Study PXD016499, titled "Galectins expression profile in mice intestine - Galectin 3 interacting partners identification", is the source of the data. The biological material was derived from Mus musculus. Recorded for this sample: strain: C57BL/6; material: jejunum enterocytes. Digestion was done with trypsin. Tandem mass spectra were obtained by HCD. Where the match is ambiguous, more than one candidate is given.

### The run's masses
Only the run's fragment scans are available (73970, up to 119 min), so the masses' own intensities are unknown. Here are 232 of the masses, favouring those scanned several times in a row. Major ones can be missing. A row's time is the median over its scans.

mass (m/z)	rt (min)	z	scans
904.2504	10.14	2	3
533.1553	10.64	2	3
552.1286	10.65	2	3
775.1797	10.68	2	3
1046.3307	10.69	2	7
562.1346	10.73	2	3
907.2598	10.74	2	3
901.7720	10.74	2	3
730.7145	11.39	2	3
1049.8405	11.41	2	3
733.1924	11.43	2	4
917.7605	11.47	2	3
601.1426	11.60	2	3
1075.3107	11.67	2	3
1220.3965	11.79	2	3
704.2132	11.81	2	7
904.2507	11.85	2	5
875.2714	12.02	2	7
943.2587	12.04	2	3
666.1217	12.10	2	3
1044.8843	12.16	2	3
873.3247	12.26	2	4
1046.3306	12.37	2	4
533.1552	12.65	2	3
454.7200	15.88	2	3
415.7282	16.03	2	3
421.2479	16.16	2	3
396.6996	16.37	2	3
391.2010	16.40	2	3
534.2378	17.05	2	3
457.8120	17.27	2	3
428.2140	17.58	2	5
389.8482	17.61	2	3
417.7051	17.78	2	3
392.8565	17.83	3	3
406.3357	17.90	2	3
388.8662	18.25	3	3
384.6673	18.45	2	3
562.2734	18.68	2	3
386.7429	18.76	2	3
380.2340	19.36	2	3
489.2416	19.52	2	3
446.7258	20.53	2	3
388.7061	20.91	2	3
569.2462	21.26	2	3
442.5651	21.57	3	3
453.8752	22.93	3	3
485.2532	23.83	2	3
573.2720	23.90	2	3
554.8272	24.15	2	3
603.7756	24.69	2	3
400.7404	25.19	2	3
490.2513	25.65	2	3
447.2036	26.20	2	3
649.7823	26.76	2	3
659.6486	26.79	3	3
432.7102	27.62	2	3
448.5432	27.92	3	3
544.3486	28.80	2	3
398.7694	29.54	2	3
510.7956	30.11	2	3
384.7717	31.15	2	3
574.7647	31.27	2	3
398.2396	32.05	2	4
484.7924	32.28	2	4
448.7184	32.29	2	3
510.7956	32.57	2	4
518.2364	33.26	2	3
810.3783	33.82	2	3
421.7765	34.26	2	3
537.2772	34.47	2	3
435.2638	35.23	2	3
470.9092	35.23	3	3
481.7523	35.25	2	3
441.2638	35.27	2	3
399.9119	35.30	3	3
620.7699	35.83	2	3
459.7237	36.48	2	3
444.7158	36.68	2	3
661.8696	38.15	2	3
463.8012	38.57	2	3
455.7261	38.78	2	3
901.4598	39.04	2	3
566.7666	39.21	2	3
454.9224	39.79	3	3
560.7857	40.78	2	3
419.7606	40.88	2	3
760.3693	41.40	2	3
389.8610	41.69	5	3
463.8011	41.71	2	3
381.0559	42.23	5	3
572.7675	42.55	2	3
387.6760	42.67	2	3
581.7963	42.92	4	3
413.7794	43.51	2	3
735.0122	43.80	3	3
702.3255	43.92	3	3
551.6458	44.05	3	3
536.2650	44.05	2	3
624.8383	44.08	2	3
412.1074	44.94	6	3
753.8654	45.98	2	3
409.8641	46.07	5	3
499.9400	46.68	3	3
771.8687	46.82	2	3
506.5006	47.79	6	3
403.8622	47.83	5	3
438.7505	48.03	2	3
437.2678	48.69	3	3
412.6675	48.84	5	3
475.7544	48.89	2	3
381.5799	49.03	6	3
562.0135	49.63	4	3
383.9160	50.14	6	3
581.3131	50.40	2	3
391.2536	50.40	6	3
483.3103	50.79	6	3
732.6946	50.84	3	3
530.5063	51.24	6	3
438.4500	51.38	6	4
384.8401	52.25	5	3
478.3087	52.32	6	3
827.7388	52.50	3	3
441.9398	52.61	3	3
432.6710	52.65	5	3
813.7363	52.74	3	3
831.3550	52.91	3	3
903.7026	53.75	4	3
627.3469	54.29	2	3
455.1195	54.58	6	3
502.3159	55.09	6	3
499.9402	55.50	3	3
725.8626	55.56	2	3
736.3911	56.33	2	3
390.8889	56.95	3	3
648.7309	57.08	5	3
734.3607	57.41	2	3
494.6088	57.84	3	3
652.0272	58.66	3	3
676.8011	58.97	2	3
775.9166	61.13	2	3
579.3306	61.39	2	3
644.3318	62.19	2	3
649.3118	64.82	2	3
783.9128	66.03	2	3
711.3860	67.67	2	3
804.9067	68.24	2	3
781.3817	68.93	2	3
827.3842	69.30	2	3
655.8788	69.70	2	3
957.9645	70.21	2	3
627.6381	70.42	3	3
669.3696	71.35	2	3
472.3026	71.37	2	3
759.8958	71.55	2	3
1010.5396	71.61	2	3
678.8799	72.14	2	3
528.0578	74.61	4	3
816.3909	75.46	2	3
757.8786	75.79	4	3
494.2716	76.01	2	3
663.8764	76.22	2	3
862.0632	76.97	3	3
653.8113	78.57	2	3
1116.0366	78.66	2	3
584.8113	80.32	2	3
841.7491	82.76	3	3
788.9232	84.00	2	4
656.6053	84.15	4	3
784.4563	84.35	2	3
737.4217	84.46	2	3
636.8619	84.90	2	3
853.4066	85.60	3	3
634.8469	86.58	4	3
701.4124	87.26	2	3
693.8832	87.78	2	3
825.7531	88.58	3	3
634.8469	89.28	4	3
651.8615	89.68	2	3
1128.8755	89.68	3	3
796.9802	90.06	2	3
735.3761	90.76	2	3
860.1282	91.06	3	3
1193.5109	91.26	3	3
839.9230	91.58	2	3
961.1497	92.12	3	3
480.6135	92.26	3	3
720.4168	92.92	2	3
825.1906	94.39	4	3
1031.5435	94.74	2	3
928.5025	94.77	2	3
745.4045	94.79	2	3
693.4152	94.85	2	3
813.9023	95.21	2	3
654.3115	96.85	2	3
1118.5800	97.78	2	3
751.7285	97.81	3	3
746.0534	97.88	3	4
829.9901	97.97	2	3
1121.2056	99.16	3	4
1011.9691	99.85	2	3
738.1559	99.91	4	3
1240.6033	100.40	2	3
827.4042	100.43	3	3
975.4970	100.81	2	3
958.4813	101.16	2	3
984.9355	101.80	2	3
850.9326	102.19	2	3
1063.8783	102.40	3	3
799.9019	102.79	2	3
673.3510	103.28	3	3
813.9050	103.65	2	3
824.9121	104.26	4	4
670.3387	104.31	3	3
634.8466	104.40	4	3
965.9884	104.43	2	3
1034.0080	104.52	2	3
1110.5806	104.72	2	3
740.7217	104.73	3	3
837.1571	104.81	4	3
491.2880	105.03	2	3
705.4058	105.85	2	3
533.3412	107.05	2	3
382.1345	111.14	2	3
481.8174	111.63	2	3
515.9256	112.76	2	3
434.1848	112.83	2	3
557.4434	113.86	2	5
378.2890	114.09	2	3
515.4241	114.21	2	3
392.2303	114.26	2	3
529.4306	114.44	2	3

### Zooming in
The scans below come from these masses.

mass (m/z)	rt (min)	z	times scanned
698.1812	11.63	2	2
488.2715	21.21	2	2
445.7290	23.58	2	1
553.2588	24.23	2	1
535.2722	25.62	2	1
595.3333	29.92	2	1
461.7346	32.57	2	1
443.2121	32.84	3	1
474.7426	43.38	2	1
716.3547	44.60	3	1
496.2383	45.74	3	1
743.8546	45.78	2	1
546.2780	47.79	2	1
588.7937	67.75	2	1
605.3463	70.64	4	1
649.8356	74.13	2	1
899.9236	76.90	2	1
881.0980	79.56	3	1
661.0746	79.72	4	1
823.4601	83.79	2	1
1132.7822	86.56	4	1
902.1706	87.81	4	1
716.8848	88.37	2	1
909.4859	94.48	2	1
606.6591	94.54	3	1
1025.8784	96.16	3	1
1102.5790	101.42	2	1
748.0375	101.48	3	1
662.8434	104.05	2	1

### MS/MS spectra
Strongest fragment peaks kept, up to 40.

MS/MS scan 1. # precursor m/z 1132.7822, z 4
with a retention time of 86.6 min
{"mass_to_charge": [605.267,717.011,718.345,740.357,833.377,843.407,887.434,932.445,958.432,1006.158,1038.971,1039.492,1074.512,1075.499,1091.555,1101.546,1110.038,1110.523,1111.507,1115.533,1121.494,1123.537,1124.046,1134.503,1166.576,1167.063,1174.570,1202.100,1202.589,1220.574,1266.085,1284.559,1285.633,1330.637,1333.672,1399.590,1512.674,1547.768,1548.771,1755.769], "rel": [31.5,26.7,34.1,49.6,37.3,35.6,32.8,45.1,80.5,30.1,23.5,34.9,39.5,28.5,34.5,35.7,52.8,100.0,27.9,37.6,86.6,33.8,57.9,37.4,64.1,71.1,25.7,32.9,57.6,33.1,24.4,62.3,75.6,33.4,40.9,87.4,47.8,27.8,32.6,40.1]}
Ions assigned: 843.407 is y7 | 958.432 is y8 | 1121.494 is y9 | 1284.559 is y10 | 1399.590 is y11 | 1512.674 is y12 | 1755.769 is y14 | 1038.971 is b18^2 | 1074.512 is b19^2 | 1110.038 is b20^2 | 740.357 is b20^3 | 1166.576 is b21^2 | 1202.100 is b22^2 | 1330.637 is b24^2 | 887.434 is b24^3 | 1006.158 is b27^3
Rank 1: HEAFESDLAAHQDRVEQIAAIAQELNELDYYDSH(ox)NVNTR (doubtful)

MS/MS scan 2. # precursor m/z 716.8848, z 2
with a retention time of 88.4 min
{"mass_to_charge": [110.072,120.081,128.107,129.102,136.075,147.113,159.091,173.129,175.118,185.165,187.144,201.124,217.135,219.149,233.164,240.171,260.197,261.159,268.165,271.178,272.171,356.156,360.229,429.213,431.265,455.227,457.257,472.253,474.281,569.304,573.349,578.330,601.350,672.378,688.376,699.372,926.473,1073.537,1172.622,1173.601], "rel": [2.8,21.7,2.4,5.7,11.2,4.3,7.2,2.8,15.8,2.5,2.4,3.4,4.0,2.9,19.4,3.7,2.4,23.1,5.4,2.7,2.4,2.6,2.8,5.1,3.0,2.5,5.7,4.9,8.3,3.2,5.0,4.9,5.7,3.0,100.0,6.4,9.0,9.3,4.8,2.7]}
Ions assigned: 147.113 is y1 | 260.197 is y2 | 431.265 is y4 | 578.330 is y5 | 926.473 is y8 | 1073.537 is y9 | 261.159 is b2 | 360.229 is b3 | 129.102 is y1-H2O | 455.227 is y8-NH3^2 | 233.164 is a2 | 120.081 is imm. F | 136.075 is imm. Y
Rank 1: FLVFGYQFGNIK (confident)

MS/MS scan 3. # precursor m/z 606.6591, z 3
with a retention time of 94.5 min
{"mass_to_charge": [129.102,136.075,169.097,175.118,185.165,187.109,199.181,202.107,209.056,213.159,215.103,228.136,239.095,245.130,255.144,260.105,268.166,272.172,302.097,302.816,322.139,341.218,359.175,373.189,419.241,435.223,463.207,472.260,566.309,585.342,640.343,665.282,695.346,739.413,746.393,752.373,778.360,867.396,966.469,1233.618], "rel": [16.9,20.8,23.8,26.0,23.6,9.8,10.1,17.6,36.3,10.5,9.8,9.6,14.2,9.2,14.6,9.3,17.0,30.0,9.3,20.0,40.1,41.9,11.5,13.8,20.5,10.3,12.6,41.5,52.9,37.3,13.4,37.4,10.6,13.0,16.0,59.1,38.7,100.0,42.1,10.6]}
Ions assigned: 175.118 is y1 | 272.172 is y2 | 419.241 is y3 | 566.309 is y4 | 695.346 is y5 | 752.373 is y6 | 867.396 is y7 | 966.469 is y8 | 1233.618 is y11 | 213.159 is b2 | 341.218 is b3 | 472.260 is b4 | 585.342 is b5 | 255.144 is y2-NH3 | 185.165 is a2 | 169.097 is int. PA | 187.109 is int. VD-CO | 215.103 is int. VD | 228.136 is int. VQ | 245.130 is int. MI | 260.105 is int. QM | 268.166 is int. PAV | 302.097 is int. DGE | 359.175 is int. VQM | 373.189 is int. QMI
Rank 1: LVQMIPAVVDGEFFPR (confident)

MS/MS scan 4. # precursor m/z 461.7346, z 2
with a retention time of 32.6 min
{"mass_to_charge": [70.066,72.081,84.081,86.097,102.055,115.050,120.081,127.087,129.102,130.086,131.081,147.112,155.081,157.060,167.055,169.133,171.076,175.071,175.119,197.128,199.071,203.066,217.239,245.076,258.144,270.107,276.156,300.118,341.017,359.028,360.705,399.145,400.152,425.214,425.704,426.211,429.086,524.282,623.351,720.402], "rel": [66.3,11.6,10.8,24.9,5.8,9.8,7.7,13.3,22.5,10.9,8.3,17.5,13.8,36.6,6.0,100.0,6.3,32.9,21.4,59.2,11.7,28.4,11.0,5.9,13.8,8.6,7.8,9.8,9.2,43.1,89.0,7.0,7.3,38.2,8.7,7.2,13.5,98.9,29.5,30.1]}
Ions assigned: 175.119 is y1 | 425.214 is y3 | 524.282 is y4 | 623.351 is y5 | 720.402 is y6 | 360.705 is y6^2 | 203.066 is b2 | 300.118 is b3 | 175.071 is a2 | 169.133 is int. PV-CO | 197.128 is int. PV | 70.066 is imm. P | 72.081 is imm. V
Rank 1: SDPVVSYR (confident)

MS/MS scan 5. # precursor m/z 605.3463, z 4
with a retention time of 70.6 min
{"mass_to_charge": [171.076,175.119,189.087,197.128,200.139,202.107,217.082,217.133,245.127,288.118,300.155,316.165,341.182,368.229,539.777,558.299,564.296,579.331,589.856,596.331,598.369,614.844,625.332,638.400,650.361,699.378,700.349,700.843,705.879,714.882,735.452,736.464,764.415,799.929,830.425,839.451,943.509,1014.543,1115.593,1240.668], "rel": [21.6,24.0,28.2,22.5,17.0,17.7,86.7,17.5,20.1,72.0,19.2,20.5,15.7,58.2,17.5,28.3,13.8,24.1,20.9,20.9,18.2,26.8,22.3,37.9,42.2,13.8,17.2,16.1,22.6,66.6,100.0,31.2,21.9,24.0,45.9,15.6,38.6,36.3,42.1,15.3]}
Ions assigned: 175.119 is y1 | 638.400 is y6 | 735.452 is y7 | 368.229 is y7^2 | 589.856 is y11^2 | 217.082 is b2 | 564.296 is b11^2 | 1240.668 is b12 | 189.087 is a2 | 316.165 is int. PFA
Rank 1: DTKAGVHTFLGIPFAKPPVGPLR (fairly confident)
Another precursor seems to contribute: TDAVEALTALNHYQIR, charge 3, m/z 605.65; its peaks: 288.118 is b3 | 700.349 is b7 | 830.425 is y6 | 943.509 is y7 | 1014.543 is y8 | 1115.593 is y9

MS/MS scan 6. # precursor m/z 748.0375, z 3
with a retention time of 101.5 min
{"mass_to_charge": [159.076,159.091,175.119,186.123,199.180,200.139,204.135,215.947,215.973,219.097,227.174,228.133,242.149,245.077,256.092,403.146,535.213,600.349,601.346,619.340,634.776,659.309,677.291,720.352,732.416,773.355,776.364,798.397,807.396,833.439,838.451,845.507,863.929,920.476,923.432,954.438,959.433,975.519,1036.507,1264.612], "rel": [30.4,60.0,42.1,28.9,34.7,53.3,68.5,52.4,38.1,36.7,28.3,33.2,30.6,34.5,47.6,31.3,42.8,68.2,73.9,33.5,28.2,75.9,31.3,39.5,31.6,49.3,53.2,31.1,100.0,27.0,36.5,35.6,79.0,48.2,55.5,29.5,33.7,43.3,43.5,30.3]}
Ions assigned: 204.135 is y2 | 619.340 is y6 | 732.416 is y7 | 845.507 is y8 | 807.396 is y15^2 | 920.476 is y17^2 | 159.076 is b2 | 403.146 is b4 | 186.123 is y2-H2O | 720.352 is y13-H2O^2 | 798.397 is y15-H2O^2 | 256.092 is b3-H2O
Rank 1: GTDELLGVMDQVTIINSTLGK, carrying a calcium ion in place of two protons (+37.947 Da) at an undetermined site (tentative)

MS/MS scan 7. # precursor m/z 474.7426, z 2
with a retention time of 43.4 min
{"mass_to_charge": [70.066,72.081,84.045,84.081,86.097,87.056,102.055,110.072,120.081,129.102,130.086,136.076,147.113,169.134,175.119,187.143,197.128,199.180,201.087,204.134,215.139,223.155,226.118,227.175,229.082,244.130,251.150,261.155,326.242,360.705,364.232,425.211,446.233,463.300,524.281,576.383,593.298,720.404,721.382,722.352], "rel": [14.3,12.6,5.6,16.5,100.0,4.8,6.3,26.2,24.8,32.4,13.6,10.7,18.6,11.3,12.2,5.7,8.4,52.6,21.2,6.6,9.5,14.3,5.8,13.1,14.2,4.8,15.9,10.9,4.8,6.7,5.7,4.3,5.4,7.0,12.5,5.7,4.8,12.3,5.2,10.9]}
Against scan 4, the neutral mass is about 26.02 Da heavier. Shared peaks include scan 4's y1, y6 and y6^2. Moved by the same mass: that scan's b2 to 229.082.
Ions assigned: 175.119 is y1 | 720.404 is y6 | 360.705 is y6^2 | 229.082 is b2 | 425.211 is b4 | 524.281 is b5 | 593.298 is b6-H2O | 201.087 is a2 | 70.066 is imm. P | 72.081 is imm. V | 136.076 is imm. Y
Rank 1: (+26)-SDPVVSYR (tentative)

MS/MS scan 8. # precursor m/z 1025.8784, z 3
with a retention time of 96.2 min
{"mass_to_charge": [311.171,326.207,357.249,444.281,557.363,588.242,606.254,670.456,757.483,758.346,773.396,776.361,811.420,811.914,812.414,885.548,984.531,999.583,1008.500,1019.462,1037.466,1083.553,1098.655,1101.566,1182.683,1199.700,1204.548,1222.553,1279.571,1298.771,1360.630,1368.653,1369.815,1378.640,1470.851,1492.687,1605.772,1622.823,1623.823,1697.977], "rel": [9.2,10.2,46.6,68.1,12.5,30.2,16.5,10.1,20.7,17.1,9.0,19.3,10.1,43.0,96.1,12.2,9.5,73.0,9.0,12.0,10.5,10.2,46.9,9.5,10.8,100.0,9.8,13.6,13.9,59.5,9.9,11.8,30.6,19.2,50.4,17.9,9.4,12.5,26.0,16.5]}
Ions assigned: 357.249 is y3 | 444.281 is y4 | 557.363 is y5 | 670.456 is y6 | 757.483 is y7 | 885.548 is y8 | 999.583 is y9 | 1098.655 is y10 | 1199.700 is y11 | 1298.771 is y12 | 1369.815 is y13 | 1470.851 is y14 | 1697.977 is y17 | 606.254 is b7 | 776.361 is b9 | 1037.466 is b12 | 1222.553 is b15 | 1279.571 is b16 | 1378.640 is b17 | 1492.687 is b19 | 1605.772 is b20 | 1182.683 is y11-NH3 | 588.242 is b7-H2O | 758.346 is b9-H2O | 1019.462 is b12-H2O | 1204.548 is b15-H2O | 1360.630 is b17-H2O
Rank 1: GSM(ox)GTGVGLGGFGGAGVGGITAVTVNQSLLSPLK (confident)

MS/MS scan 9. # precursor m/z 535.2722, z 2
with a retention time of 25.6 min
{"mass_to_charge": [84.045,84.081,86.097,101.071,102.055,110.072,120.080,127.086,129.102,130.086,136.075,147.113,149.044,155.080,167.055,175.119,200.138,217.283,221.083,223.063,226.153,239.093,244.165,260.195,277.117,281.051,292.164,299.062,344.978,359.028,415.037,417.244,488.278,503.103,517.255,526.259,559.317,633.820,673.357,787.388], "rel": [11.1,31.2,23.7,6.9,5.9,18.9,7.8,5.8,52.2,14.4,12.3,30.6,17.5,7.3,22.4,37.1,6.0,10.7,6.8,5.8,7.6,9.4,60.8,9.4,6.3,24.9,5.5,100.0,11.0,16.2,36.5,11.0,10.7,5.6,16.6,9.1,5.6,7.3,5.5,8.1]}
Ions assigned: 175.119 is y1 | 417.244 is y3 | 488.278 is y4 | 559.317 is y5 | 673.357 is y6 | 787.388 is y7 | 155.080 is b1 | 127.086 is a1 | 526.259 is precursor-H2O^2 | 84.045 is imm. E-H2O | 86.097 is imm. L/I | 101.071 is imm. Q | 102.055 is imm. E
Rank 1: (+26)-QQNNAALER (leaning)

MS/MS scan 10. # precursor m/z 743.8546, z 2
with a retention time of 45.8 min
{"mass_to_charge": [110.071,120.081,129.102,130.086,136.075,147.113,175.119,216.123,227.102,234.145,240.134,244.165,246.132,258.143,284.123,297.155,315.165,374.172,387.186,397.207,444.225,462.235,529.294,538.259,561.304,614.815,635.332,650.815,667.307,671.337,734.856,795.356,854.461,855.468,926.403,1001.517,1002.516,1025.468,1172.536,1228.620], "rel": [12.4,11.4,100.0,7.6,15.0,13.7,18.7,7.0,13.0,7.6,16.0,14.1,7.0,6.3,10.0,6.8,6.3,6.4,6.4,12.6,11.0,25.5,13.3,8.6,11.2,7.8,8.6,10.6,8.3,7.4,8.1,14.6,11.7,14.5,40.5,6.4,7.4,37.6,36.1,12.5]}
Ions assigned: 175.119 is y1 | 538.259 is y4 | 667.307 is y5 | 795.356 is y6 | 926.403 is y7 | 1025.468 is y8 | 1172.536 is y9 | 650.815 is y10^2 | 315.165 is b3 | 462.235 is b4 | 561.304 is b5 | 297.155 is b3-H2O | 444.225 is b4-H2O | 734.856 is precursor-H2O^2 | 240.134 is int. EK-H2O | 258.143 is int. EK | 120.081 is imm. F
Rank 1: GEKFVMQEEFSR (confident)

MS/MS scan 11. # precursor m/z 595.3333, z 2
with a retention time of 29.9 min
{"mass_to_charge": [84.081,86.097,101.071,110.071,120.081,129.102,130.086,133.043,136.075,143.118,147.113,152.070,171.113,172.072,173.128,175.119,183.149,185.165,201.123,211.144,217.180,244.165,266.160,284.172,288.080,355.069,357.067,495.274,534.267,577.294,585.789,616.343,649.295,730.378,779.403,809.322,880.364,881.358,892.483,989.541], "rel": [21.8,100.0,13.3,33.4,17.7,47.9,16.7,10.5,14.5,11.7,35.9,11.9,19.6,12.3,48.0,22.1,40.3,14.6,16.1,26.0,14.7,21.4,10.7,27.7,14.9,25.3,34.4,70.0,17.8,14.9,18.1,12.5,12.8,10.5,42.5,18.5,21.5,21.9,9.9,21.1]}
Ions assigned: 147.113 is y1 | 616.343 is y5 | 779.403 is y6 | 892.483 is y7 | 989.541 is y8 | 495.274 is y8^2 | 201.123 is b2 | 129.102 is y1-H2O | 130.086 is y1-NH3 | 173.128 is a2 | 84.081 is imm. K-NH3 | 86.097 is imm. L/I | 136.075 is imm. Y
Rank 1: TVPLYESPRK (confident)

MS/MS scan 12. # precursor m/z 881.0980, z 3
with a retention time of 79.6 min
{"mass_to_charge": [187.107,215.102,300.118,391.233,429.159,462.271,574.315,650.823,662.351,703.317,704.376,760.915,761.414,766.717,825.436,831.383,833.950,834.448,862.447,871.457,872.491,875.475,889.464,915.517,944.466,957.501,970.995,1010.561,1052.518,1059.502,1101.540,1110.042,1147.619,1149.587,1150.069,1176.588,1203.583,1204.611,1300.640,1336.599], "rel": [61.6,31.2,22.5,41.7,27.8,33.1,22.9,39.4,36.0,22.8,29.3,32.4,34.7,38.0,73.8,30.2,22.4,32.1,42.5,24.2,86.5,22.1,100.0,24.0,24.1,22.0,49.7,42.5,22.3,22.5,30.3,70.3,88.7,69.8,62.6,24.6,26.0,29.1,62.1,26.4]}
Ions assigned: 703.317 is y5 | 831.383 is y6 | 944.466 is y7 | 1059.502 is y8 | 1336.599 is y10 | 1052.518 is y16^2 | 1149.587 is y18^2 | 766.717 is y18^3 | 215.102 is b2 | 187.107 is a2
Rank 1: DVEPPEHFILKNYDIQYFSMR (fairly confident)

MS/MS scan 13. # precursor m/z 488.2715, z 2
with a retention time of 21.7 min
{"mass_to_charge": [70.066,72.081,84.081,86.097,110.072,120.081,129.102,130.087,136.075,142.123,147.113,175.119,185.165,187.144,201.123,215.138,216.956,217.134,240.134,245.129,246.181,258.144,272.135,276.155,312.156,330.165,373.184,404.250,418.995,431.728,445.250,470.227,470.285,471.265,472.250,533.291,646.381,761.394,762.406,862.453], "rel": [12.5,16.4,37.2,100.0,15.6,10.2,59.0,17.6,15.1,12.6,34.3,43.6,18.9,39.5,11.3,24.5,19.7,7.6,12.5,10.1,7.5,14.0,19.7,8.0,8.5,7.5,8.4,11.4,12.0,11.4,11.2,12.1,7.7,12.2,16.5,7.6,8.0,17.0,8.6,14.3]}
Ions assigned: 147.113 is y1 | 276.155 is y2 | 404.250 is y3 | 533.291 is y4 | 646.381 is y5 | 862.453 is y7 | 431.728 is y7^2 | 215.138 is b2 | 330.165 is b3 | 129.102 is y1-H2O | 130.087 is y1-NH3 | 258.144 is y2-H2O | 312.156 is b3-H2O | 187.144 is a2 | 84.081 is imm. K-NH3 | 86.097 is imm. L/I
Rank 1: LTDLEKEK (confident)

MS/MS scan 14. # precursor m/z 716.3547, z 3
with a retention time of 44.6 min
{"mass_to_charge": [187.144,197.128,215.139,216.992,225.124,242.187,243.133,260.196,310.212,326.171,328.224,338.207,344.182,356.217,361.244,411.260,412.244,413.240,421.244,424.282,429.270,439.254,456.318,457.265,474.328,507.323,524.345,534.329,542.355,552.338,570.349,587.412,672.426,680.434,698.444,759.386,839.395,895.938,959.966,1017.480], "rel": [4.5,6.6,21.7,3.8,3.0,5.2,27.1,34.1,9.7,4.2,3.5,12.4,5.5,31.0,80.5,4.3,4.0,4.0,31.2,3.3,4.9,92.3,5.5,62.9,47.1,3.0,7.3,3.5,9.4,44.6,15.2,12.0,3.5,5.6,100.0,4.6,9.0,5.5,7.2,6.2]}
Ions assigned: 759.386 is y12^2 | 839.395 is y13^2 | 895.938 is y14^2 | 959.966 is y16^2 | 1017.480 is y17^2
Rank 1: LDGALC(cam)SYTEKDKQSYLR (fairly confident)

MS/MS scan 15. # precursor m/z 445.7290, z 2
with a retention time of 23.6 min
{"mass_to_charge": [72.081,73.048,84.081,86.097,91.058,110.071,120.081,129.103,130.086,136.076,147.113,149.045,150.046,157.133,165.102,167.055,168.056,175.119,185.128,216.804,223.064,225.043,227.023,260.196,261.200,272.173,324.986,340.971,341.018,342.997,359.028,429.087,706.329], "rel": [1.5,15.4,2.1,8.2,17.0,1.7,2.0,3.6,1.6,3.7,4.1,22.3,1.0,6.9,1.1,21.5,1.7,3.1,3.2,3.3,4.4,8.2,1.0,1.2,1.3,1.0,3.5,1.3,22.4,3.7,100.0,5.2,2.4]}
Ions assigned: 175.119 is y1 | 706.329 is y6 | 185.128 is b2 | 157.133 is a2 | 72.081 is imm. V | 86.097 is imm. L/I
Rank 1: ALGQC(cam)VSR (fairly confident)

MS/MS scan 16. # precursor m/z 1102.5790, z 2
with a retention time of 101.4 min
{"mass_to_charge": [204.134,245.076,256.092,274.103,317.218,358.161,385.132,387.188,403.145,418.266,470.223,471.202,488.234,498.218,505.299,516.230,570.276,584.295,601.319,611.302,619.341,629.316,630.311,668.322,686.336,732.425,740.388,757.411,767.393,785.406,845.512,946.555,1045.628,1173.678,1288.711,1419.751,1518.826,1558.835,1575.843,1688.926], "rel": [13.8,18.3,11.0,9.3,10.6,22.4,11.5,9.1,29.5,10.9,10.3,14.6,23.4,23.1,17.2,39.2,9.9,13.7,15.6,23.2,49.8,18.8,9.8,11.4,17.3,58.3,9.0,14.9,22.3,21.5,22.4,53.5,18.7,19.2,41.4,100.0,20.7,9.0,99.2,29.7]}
Ions assigned: 204.134 is y2 | 317.218 is y3 | 418.266 is y4 | 505.299 is y5 | 619.341 is y6 | 732.425 is y7 | 845.512 is y8 | 946.555 is y9 | 1045.628 is y10 | 1173.678 is y11 | 1288.711 is y12 | 1419.751 is y13 | 1518.826 is y14 | 1575.843 is y15 | 1688.926 is y16 | 274.103 is b3 | 403.145 is b4 | 516.230 is b5 | 629.316 is b6 | 686.336 is b7 | 785.406 is b8 | 256.092 is b3-H2O | 385.132 is b4-H2O | 498.218 is b5-H2O | 611.302 is b6-H2O | 668.322 is b7-H2O | 767.393 is b8-H2O | 488.234 is a5 | 601.319 is a6 | 757.411 is a8 | 245.076 is int. DE | 358.161 is int. DEL
Rank 1: GTDELLGVMDQVTIINSTLGK (confident)

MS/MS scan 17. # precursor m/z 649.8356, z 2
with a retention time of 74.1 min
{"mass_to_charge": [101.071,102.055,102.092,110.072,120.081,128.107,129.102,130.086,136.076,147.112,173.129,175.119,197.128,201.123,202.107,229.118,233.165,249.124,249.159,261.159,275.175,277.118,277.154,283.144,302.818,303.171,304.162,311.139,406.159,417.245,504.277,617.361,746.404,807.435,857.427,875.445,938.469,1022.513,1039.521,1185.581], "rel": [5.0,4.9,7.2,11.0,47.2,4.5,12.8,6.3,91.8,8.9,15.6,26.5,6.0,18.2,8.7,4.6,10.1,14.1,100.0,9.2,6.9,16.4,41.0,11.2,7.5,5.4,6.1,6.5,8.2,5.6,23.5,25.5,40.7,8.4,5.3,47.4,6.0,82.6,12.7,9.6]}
Ions assigned: 175.119 is y1 | 304.162 is y2 | 417.245 is y3 | 504.277 is y4 | 617.361 is y5 | 746.404 is y6 | 875.445 is y7 | 1022.513 is y8 | 1185.581 is y9 | 277.154 is b2 | 249.159 is a2 | 173.129 is int. LS-CO | 201.123 is int. LS | 249.124 is int. FE-CO | 277.118 is int. FE | 283.144 is int. YF-CO | 311.139 is int. YF | 406.159 is int. FEE | 102.055 is imm. E | 120.081 is imm. F | 136.076 is imm. Y
Rank 1: LYFEELSLER (confident)

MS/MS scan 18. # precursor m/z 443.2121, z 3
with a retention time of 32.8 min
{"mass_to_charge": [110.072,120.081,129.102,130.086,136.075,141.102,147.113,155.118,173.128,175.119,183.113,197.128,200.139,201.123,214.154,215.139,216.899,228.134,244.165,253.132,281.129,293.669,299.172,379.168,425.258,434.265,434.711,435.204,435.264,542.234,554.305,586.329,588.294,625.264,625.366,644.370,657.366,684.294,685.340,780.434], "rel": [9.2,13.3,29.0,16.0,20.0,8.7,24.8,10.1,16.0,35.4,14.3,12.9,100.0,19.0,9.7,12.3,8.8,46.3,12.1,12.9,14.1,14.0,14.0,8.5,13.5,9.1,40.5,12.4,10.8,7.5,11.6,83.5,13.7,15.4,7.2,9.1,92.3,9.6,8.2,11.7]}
Ions assigned: 175.119 is y1 | 425.258 is y3 | 554.305 is y4 | 685.340 is y5 | 379.168 is b3 | 542.234 is b4 | 625.264 is b5-H2O | 110.072 is imm. H | 136.075 is imm. Y
Rank 1: (+26)-HTNYTMEHIR (doubtful); or (+26)-HTNYTMEHLR (doubtful)
These differ only by I and L, which have the same mass.

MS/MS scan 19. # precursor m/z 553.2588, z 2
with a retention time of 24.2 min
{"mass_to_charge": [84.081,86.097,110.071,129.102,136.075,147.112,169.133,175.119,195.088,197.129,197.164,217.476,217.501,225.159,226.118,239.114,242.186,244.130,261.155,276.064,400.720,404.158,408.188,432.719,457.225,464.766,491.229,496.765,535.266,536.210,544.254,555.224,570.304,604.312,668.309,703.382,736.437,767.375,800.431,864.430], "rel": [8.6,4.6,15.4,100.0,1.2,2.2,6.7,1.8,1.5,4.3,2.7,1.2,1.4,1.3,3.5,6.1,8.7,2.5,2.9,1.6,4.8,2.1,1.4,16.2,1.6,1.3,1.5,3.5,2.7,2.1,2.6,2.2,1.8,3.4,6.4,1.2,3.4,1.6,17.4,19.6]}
Ions assigned: 261.155 is y2 | 536.210 is y4 | 239.114 is b2 | 457.225 is b4 | 570.304 is b5 | 244.130 is y2-NH3 | 544.254 is precursor-H2O^2 | 84.081 is imm. K-NH3 | 86.097 is imm. L/I | 110.071 is imm. H
Rank 1: HTAFIC(cam)DKN (fairly confident)

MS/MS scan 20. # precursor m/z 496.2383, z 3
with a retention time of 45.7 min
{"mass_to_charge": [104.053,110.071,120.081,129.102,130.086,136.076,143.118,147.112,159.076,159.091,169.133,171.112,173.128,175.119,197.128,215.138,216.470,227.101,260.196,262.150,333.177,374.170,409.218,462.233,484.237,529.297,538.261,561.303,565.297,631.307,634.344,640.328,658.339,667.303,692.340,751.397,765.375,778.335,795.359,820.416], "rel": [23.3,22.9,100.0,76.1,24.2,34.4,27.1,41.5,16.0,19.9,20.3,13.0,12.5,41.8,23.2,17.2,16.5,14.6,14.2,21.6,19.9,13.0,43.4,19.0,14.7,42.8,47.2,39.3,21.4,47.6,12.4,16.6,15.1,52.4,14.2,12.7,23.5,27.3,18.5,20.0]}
Same neutral mass as scan 10, at another charge and at about the same time. Recurring here: that scan's b4, b5, y1, y4, y5 and y6.
Ions assigned: 175.119 is y1 | 262.150 is y2 | 409.218 is y3 | 538.261 is y4 | 667.303 is y5 | 795.359 is y6 | 462.233 is b4 | 561.303 is b5 | 692.340 is b6 | 778.335 is y6-NH3 | 159.076 is a2 | 104.053 is imm. M | 120.081 is imm. F
Rank 1: GEKFVMQEEFSR (confident)
Another precursor seems to contribute: KEPEFPVEPVGEK, charge 3, m/z 495.59; its peaks: 147.112 is y1 | 333.177 is y3 | 484.237 is b4 | 529.297 is y5 | 631.307 is b5 | 658.339 is y6

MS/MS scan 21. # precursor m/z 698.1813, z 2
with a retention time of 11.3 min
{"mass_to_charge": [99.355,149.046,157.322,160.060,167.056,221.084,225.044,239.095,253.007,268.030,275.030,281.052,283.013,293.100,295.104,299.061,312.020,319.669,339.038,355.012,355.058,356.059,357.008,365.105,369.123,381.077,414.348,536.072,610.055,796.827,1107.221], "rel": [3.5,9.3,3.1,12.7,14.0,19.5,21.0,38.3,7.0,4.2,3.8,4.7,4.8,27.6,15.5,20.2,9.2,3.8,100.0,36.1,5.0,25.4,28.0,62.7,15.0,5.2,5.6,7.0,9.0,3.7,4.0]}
Ions assigned: none made
Rank 1: no reliable match

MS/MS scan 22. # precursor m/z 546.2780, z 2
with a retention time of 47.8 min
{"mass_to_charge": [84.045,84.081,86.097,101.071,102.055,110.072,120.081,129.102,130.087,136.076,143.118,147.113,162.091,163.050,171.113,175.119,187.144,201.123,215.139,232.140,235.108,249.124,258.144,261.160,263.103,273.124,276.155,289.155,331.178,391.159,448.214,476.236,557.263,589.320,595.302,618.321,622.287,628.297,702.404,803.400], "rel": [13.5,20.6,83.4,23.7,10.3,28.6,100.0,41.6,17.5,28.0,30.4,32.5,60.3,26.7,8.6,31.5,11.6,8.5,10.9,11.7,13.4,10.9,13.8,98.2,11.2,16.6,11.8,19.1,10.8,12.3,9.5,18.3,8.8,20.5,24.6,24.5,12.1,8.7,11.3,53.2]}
Ions assigned: 175.119 is y1 | 232.140 is y2 | 448.214 is y4 | 618.321 is y6 | 803.400 is y8 | 289.155 is b2 | 261.160 is a2 | 258.144 is int. GLS | 84.045 is imm. E-H2O | 86.097 is imm. L/I | 101.071 is imm. Q | 102.055 is imm. E | 136.076 is imm. Y
Rank 1: (+26)-VYGQGLSEGR (leaning)

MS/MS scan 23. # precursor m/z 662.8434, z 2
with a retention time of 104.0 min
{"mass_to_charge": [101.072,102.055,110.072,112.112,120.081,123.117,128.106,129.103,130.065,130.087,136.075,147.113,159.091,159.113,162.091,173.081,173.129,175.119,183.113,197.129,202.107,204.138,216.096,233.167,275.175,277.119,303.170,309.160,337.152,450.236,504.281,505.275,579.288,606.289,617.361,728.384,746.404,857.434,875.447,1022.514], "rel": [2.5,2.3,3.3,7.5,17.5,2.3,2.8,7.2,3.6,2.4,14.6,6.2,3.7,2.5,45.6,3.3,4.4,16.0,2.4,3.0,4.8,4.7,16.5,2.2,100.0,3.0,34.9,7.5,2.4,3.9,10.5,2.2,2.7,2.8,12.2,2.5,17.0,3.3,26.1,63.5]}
Relative to scan 17, this peptide measures about 26.02 Da heavier. Shared peaks include that scan's y1, y4, y5, y6, y7 and y8. Shifted by that mass: scan 17's b2 to 303.170.
Ions assigned: 175.119 is y1 | 504.281 is y4 | 617.361 is y5 | 746.404 is y6 | 875.447 is y7 | 1022.514 is y8 | 303.170 is b2 | 450.236 is b3 | 857.434 is y7-H2O | 112.112 is a1 | 275.175 is a2 | 277.119 is int. FE | 102.055 is imm. E | 120.081 is imm. F | 136.075 is imm. Y
Rank 1: (+26)-LYFEELSLER (fairly confident)

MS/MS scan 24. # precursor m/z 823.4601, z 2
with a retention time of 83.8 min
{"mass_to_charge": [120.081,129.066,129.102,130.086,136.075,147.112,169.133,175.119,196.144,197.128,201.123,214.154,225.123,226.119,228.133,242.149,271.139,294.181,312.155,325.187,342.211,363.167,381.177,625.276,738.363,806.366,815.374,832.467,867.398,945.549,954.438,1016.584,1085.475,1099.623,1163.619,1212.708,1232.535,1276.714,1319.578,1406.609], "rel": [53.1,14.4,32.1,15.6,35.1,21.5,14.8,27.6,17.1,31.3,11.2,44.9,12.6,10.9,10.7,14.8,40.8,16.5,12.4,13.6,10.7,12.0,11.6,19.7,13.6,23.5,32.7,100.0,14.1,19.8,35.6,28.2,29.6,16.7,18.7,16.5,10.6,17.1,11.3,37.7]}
Ions assigned: 175.119 is y1 | 832.467 is y8 | 945.549 is y9 | 1016.584 is y10 | 1163.619 is y11 | 1276.714 is y12 | 271.139 is b3 | 1099.623 is y11-CH4SO | 1212.708 is y12-CH4SO | 242.149 is int. LAG | 136.075 is imm. Y
Rank 1: VNGVLM(ox)ALPVYLAGGR (fairly confident)

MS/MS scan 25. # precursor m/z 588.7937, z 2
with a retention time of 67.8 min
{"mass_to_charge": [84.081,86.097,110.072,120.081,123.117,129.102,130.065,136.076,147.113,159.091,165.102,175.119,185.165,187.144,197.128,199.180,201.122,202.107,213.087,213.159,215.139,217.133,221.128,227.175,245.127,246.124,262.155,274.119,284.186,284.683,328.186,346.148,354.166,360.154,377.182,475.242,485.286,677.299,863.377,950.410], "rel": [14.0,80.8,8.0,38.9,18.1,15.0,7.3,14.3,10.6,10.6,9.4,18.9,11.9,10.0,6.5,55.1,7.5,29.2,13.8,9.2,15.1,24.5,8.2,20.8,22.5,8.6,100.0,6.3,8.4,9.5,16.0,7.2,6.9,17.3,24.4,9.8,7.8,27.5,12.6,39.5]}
Ions assigned: 175.119 is y1 | 475.242 is y3 | 677.299 is y5 | 863.377 is y6 | 950.410 is y7 | 227.175 is b2 | 199.180 is a2 | 86.097 is imm. L/I | 159.091 is imm. W
Rank 1: LLSWSDNWR (confident)

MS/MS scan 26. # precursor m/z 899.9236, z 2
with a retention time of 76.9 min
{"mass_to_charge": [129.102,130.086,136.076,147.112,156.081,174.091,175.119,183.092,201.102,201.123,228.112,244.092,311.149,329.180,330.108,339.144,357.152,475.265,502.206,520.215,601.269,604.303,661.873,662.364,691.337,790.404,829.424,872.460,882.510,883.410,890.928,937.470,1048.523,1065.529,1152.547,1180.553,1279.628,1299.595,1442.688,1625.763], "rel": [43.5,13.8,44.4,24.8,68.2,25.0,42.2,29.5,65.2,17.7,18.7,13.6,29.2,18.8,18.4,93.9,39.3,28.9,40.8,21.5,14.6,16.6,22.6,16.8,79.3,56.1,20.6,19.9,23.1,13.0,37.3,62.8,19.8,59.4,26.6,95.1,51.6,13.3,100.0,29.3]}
Ions assigned: 175.119 is y1 | 475.265 is y5 | 604.303 is y6 | 691.337 is y7 | 790.404 is y8 | 937.470 is y9 | 1065.529 is y10 | 1180.553 is y11 | 1279.628 is y12 | 1442.688 is y13 | 357.152 is b2 | 520.215 is b3 | 339.144 is b2-H2O | 502.206 is b3-H2O | 601.269 is b4-H2O | 201.102 is a1 | 890.928 is precursor-H2O^2 | 244.092 is int. DQ | 136.076 is imm. Y
Rank 1: (ac)-WQYVDQFVSESGGVR (fairly confident)

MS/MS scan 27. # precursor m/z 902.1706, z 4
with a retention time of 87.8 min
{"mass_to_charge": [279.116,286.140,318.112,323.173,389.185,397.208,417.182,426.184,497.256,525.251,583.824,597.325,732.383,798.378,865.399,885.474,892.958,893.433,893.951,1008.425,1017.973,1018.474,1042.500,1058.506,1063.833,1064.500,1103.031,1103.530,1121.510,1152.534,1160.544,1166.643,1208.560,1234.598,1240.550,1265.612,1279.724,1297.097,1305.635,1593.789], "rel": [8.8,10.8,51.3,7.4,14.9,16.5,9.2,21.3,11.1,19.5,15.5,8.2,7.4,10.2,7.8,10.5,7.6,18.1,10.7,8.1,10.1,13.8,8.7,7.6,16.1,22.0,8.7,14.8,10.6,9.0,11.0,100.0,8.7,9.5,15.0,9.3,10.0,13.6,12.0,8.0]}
Ions assigned: 732.383 is y7 | 1017.973 is y18^2 | 1103.031 is y20^2 | 1160.544 is y21^2 | 1240.550 is y22^2 | 1297.097 is y23^2 | 1063.833 is y29^3 | 318.112 is b3 | 417.182 is b4 | 885.474 is y9-NH3 | 865.399 is y15-H2O^2 | 1208.560 is y22-CH4SO^2 | 389.185 is a4 | 286.140 is int. GEV | 397.208 is int. PLAD | 597.325 is int. PLADSI | 1018.474 is y18^2 M+1 | 1103.530 is y20^2 M+1
Rank 1: MGEVPLADSILC(cam)DGLTDAFHNYHM(ox)GITAENVAK (fairly confident)

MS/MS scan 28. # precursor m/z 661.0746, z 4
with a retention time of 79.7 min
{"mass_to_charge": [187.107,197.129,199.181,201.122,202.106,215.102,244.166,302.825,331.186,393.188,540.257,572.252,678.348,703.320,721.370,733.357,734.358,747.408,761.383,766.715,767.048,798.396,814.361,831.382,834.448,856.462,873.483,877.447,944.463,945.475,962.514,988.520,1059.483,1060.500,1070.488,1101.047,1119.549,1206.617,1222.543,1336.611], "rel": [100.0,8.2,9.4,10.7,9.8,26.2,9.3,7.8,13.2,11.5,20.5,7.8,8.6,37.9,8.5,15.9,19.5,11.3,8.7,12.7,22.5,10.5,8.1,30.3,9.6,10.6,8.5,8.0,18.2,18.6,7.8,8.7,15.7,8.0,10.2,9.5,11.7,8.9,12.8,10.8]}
Same neutral mass as scan 12, at another charge and at about the same time. The peaks in common include scan 12's b2, y5, y6, y7, y8, y10 and y18^3.
Ions assigned: 393.188 is y3 | 540.257 is y4 | 703.320 is y5 | 831.382 is y6 | 944.463 is y7 | 1059.483 is y8 | 1222.543 is y9 | 1336.611 is y10 | 1101.047 is y17^2 | 734.358 is y17^3 | 766.715 is y18^3 | 215.102 is b2 | 814.361 is y6-NH3 | 187.107 is a2 | 767.048 is y18^3 M+1 | 945.475 is y7 M+1
Rank 1: DVEPPEHFILKNYDIQYFSMR (confident)

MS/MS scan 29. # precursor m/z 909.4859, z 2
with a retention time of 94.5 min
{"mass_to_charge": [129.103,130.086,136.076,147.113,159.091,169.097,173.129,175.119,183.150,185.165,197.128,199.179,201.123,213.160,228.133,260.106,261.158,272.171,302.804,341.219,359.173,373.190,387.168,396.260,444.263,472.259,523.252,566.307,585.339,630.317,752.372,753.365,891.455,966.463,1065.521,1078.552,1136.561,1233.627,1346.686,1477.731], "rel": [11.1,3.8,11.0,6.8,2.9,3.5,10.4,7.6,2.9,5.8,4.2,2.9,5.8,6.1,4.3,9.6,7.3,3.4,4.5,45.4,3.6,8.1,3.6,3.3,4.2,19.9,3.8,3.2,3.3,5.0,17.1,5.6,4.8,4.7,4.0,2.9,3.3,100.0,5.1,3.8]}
Same neutral mass as scan 3, at another charge and at about the same time. The peaks in common include scan 3's b4, b5, y1, y2, y4, y6, y8 and y11.
Ions assigned: 175.119 is y1 | 272.171 is y2 | 566.307 is y4 | 752.372 is y6 | 966.463 is y8 | 1065.521 is y9 | 1136.561 is y10 | 1233.627 is y11 | 1346.686 is y12 | 1477.731 is y13 | 213.160 is b2 | 341.219 is b3 | 472.259 is b4 | 585.339 is b5 | 185.165 is a2 | 444.263 is a4 | 169.097 is int. PA | 228.133 is int. VQ | 260.106 is int. QM | 359.173 is int. VQM | 373.190 is int. QMI
Rank 1: LVQMIPAVVDGEFFPR (confident)

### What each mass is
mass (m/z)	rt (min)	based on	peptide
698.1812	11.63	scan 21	unassigned
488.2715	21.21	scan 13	LTDLEKEK
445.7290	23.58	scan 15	ALGQC(cam)VSR
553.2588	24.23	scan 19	HTAFIC(cam)DKN
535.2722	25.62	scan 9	(+26)-QQNNAALER (uncertain)
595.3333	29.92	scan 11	TVPLYESPRK
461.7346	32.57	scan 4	SDPVVSYR
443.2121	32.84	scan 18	(+26)-HTNYTMEHIR (only a guess)
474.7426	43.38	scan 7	(+26)-SDPVVSYR (uncertain)
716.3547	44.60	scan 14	LDGALC(cam)SYTEKDKQSYLR
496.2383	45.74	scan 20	GEKFVMQEEFSR
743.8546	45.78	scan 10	GEKFVMQEEFSR
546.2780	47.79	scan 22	(+26)-VYGQGLSEGR (uncertain)
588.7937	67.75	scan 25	LLSWSDNWR
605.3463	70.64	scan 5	DTKAGVHTFLGIPFAKPPVGPLR
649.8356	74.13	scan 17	LYFEELSLER
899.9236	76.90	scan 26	(ac)-WQYVDQFVSESGGVR
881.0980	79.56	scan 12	DVEPPEHFILKNYDIQYFSMR
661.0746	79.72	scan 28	DVEPPEHFILKNYDIQYFSMR
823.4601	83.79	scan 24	VNGVLM(ox)ALPVYLAGGR
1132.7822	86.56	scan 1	HEAFESDLAAHQDRVEQIAAIAQELNELDYYDSH(ox)NVNTR (only a guess)
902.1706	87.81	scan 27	MGEVPLADSILC(cam)DGLTDAFHNYHM(ox)GITAENVAK
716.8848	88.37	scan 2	FLVFGYQFGNIK
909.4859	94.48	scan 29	LVQMIPAVVDGEFFPR
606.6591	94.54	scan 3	LVQMIPAVVDGEFFPR
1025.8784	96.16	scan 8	GSM(ox)GTGVGLGGFGGAGVGGITAVTVNQSLLSPLK
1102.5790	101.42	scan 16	GTDELLGVMDQVTIINSTLGK
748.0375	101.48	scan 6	GTDELLGVMDQVTIINSTLGK plus a calcium ion in place of two protons (+37.947 Da), site not determined (only a guess)
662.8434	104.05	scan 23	(+26)-LYFEELSLER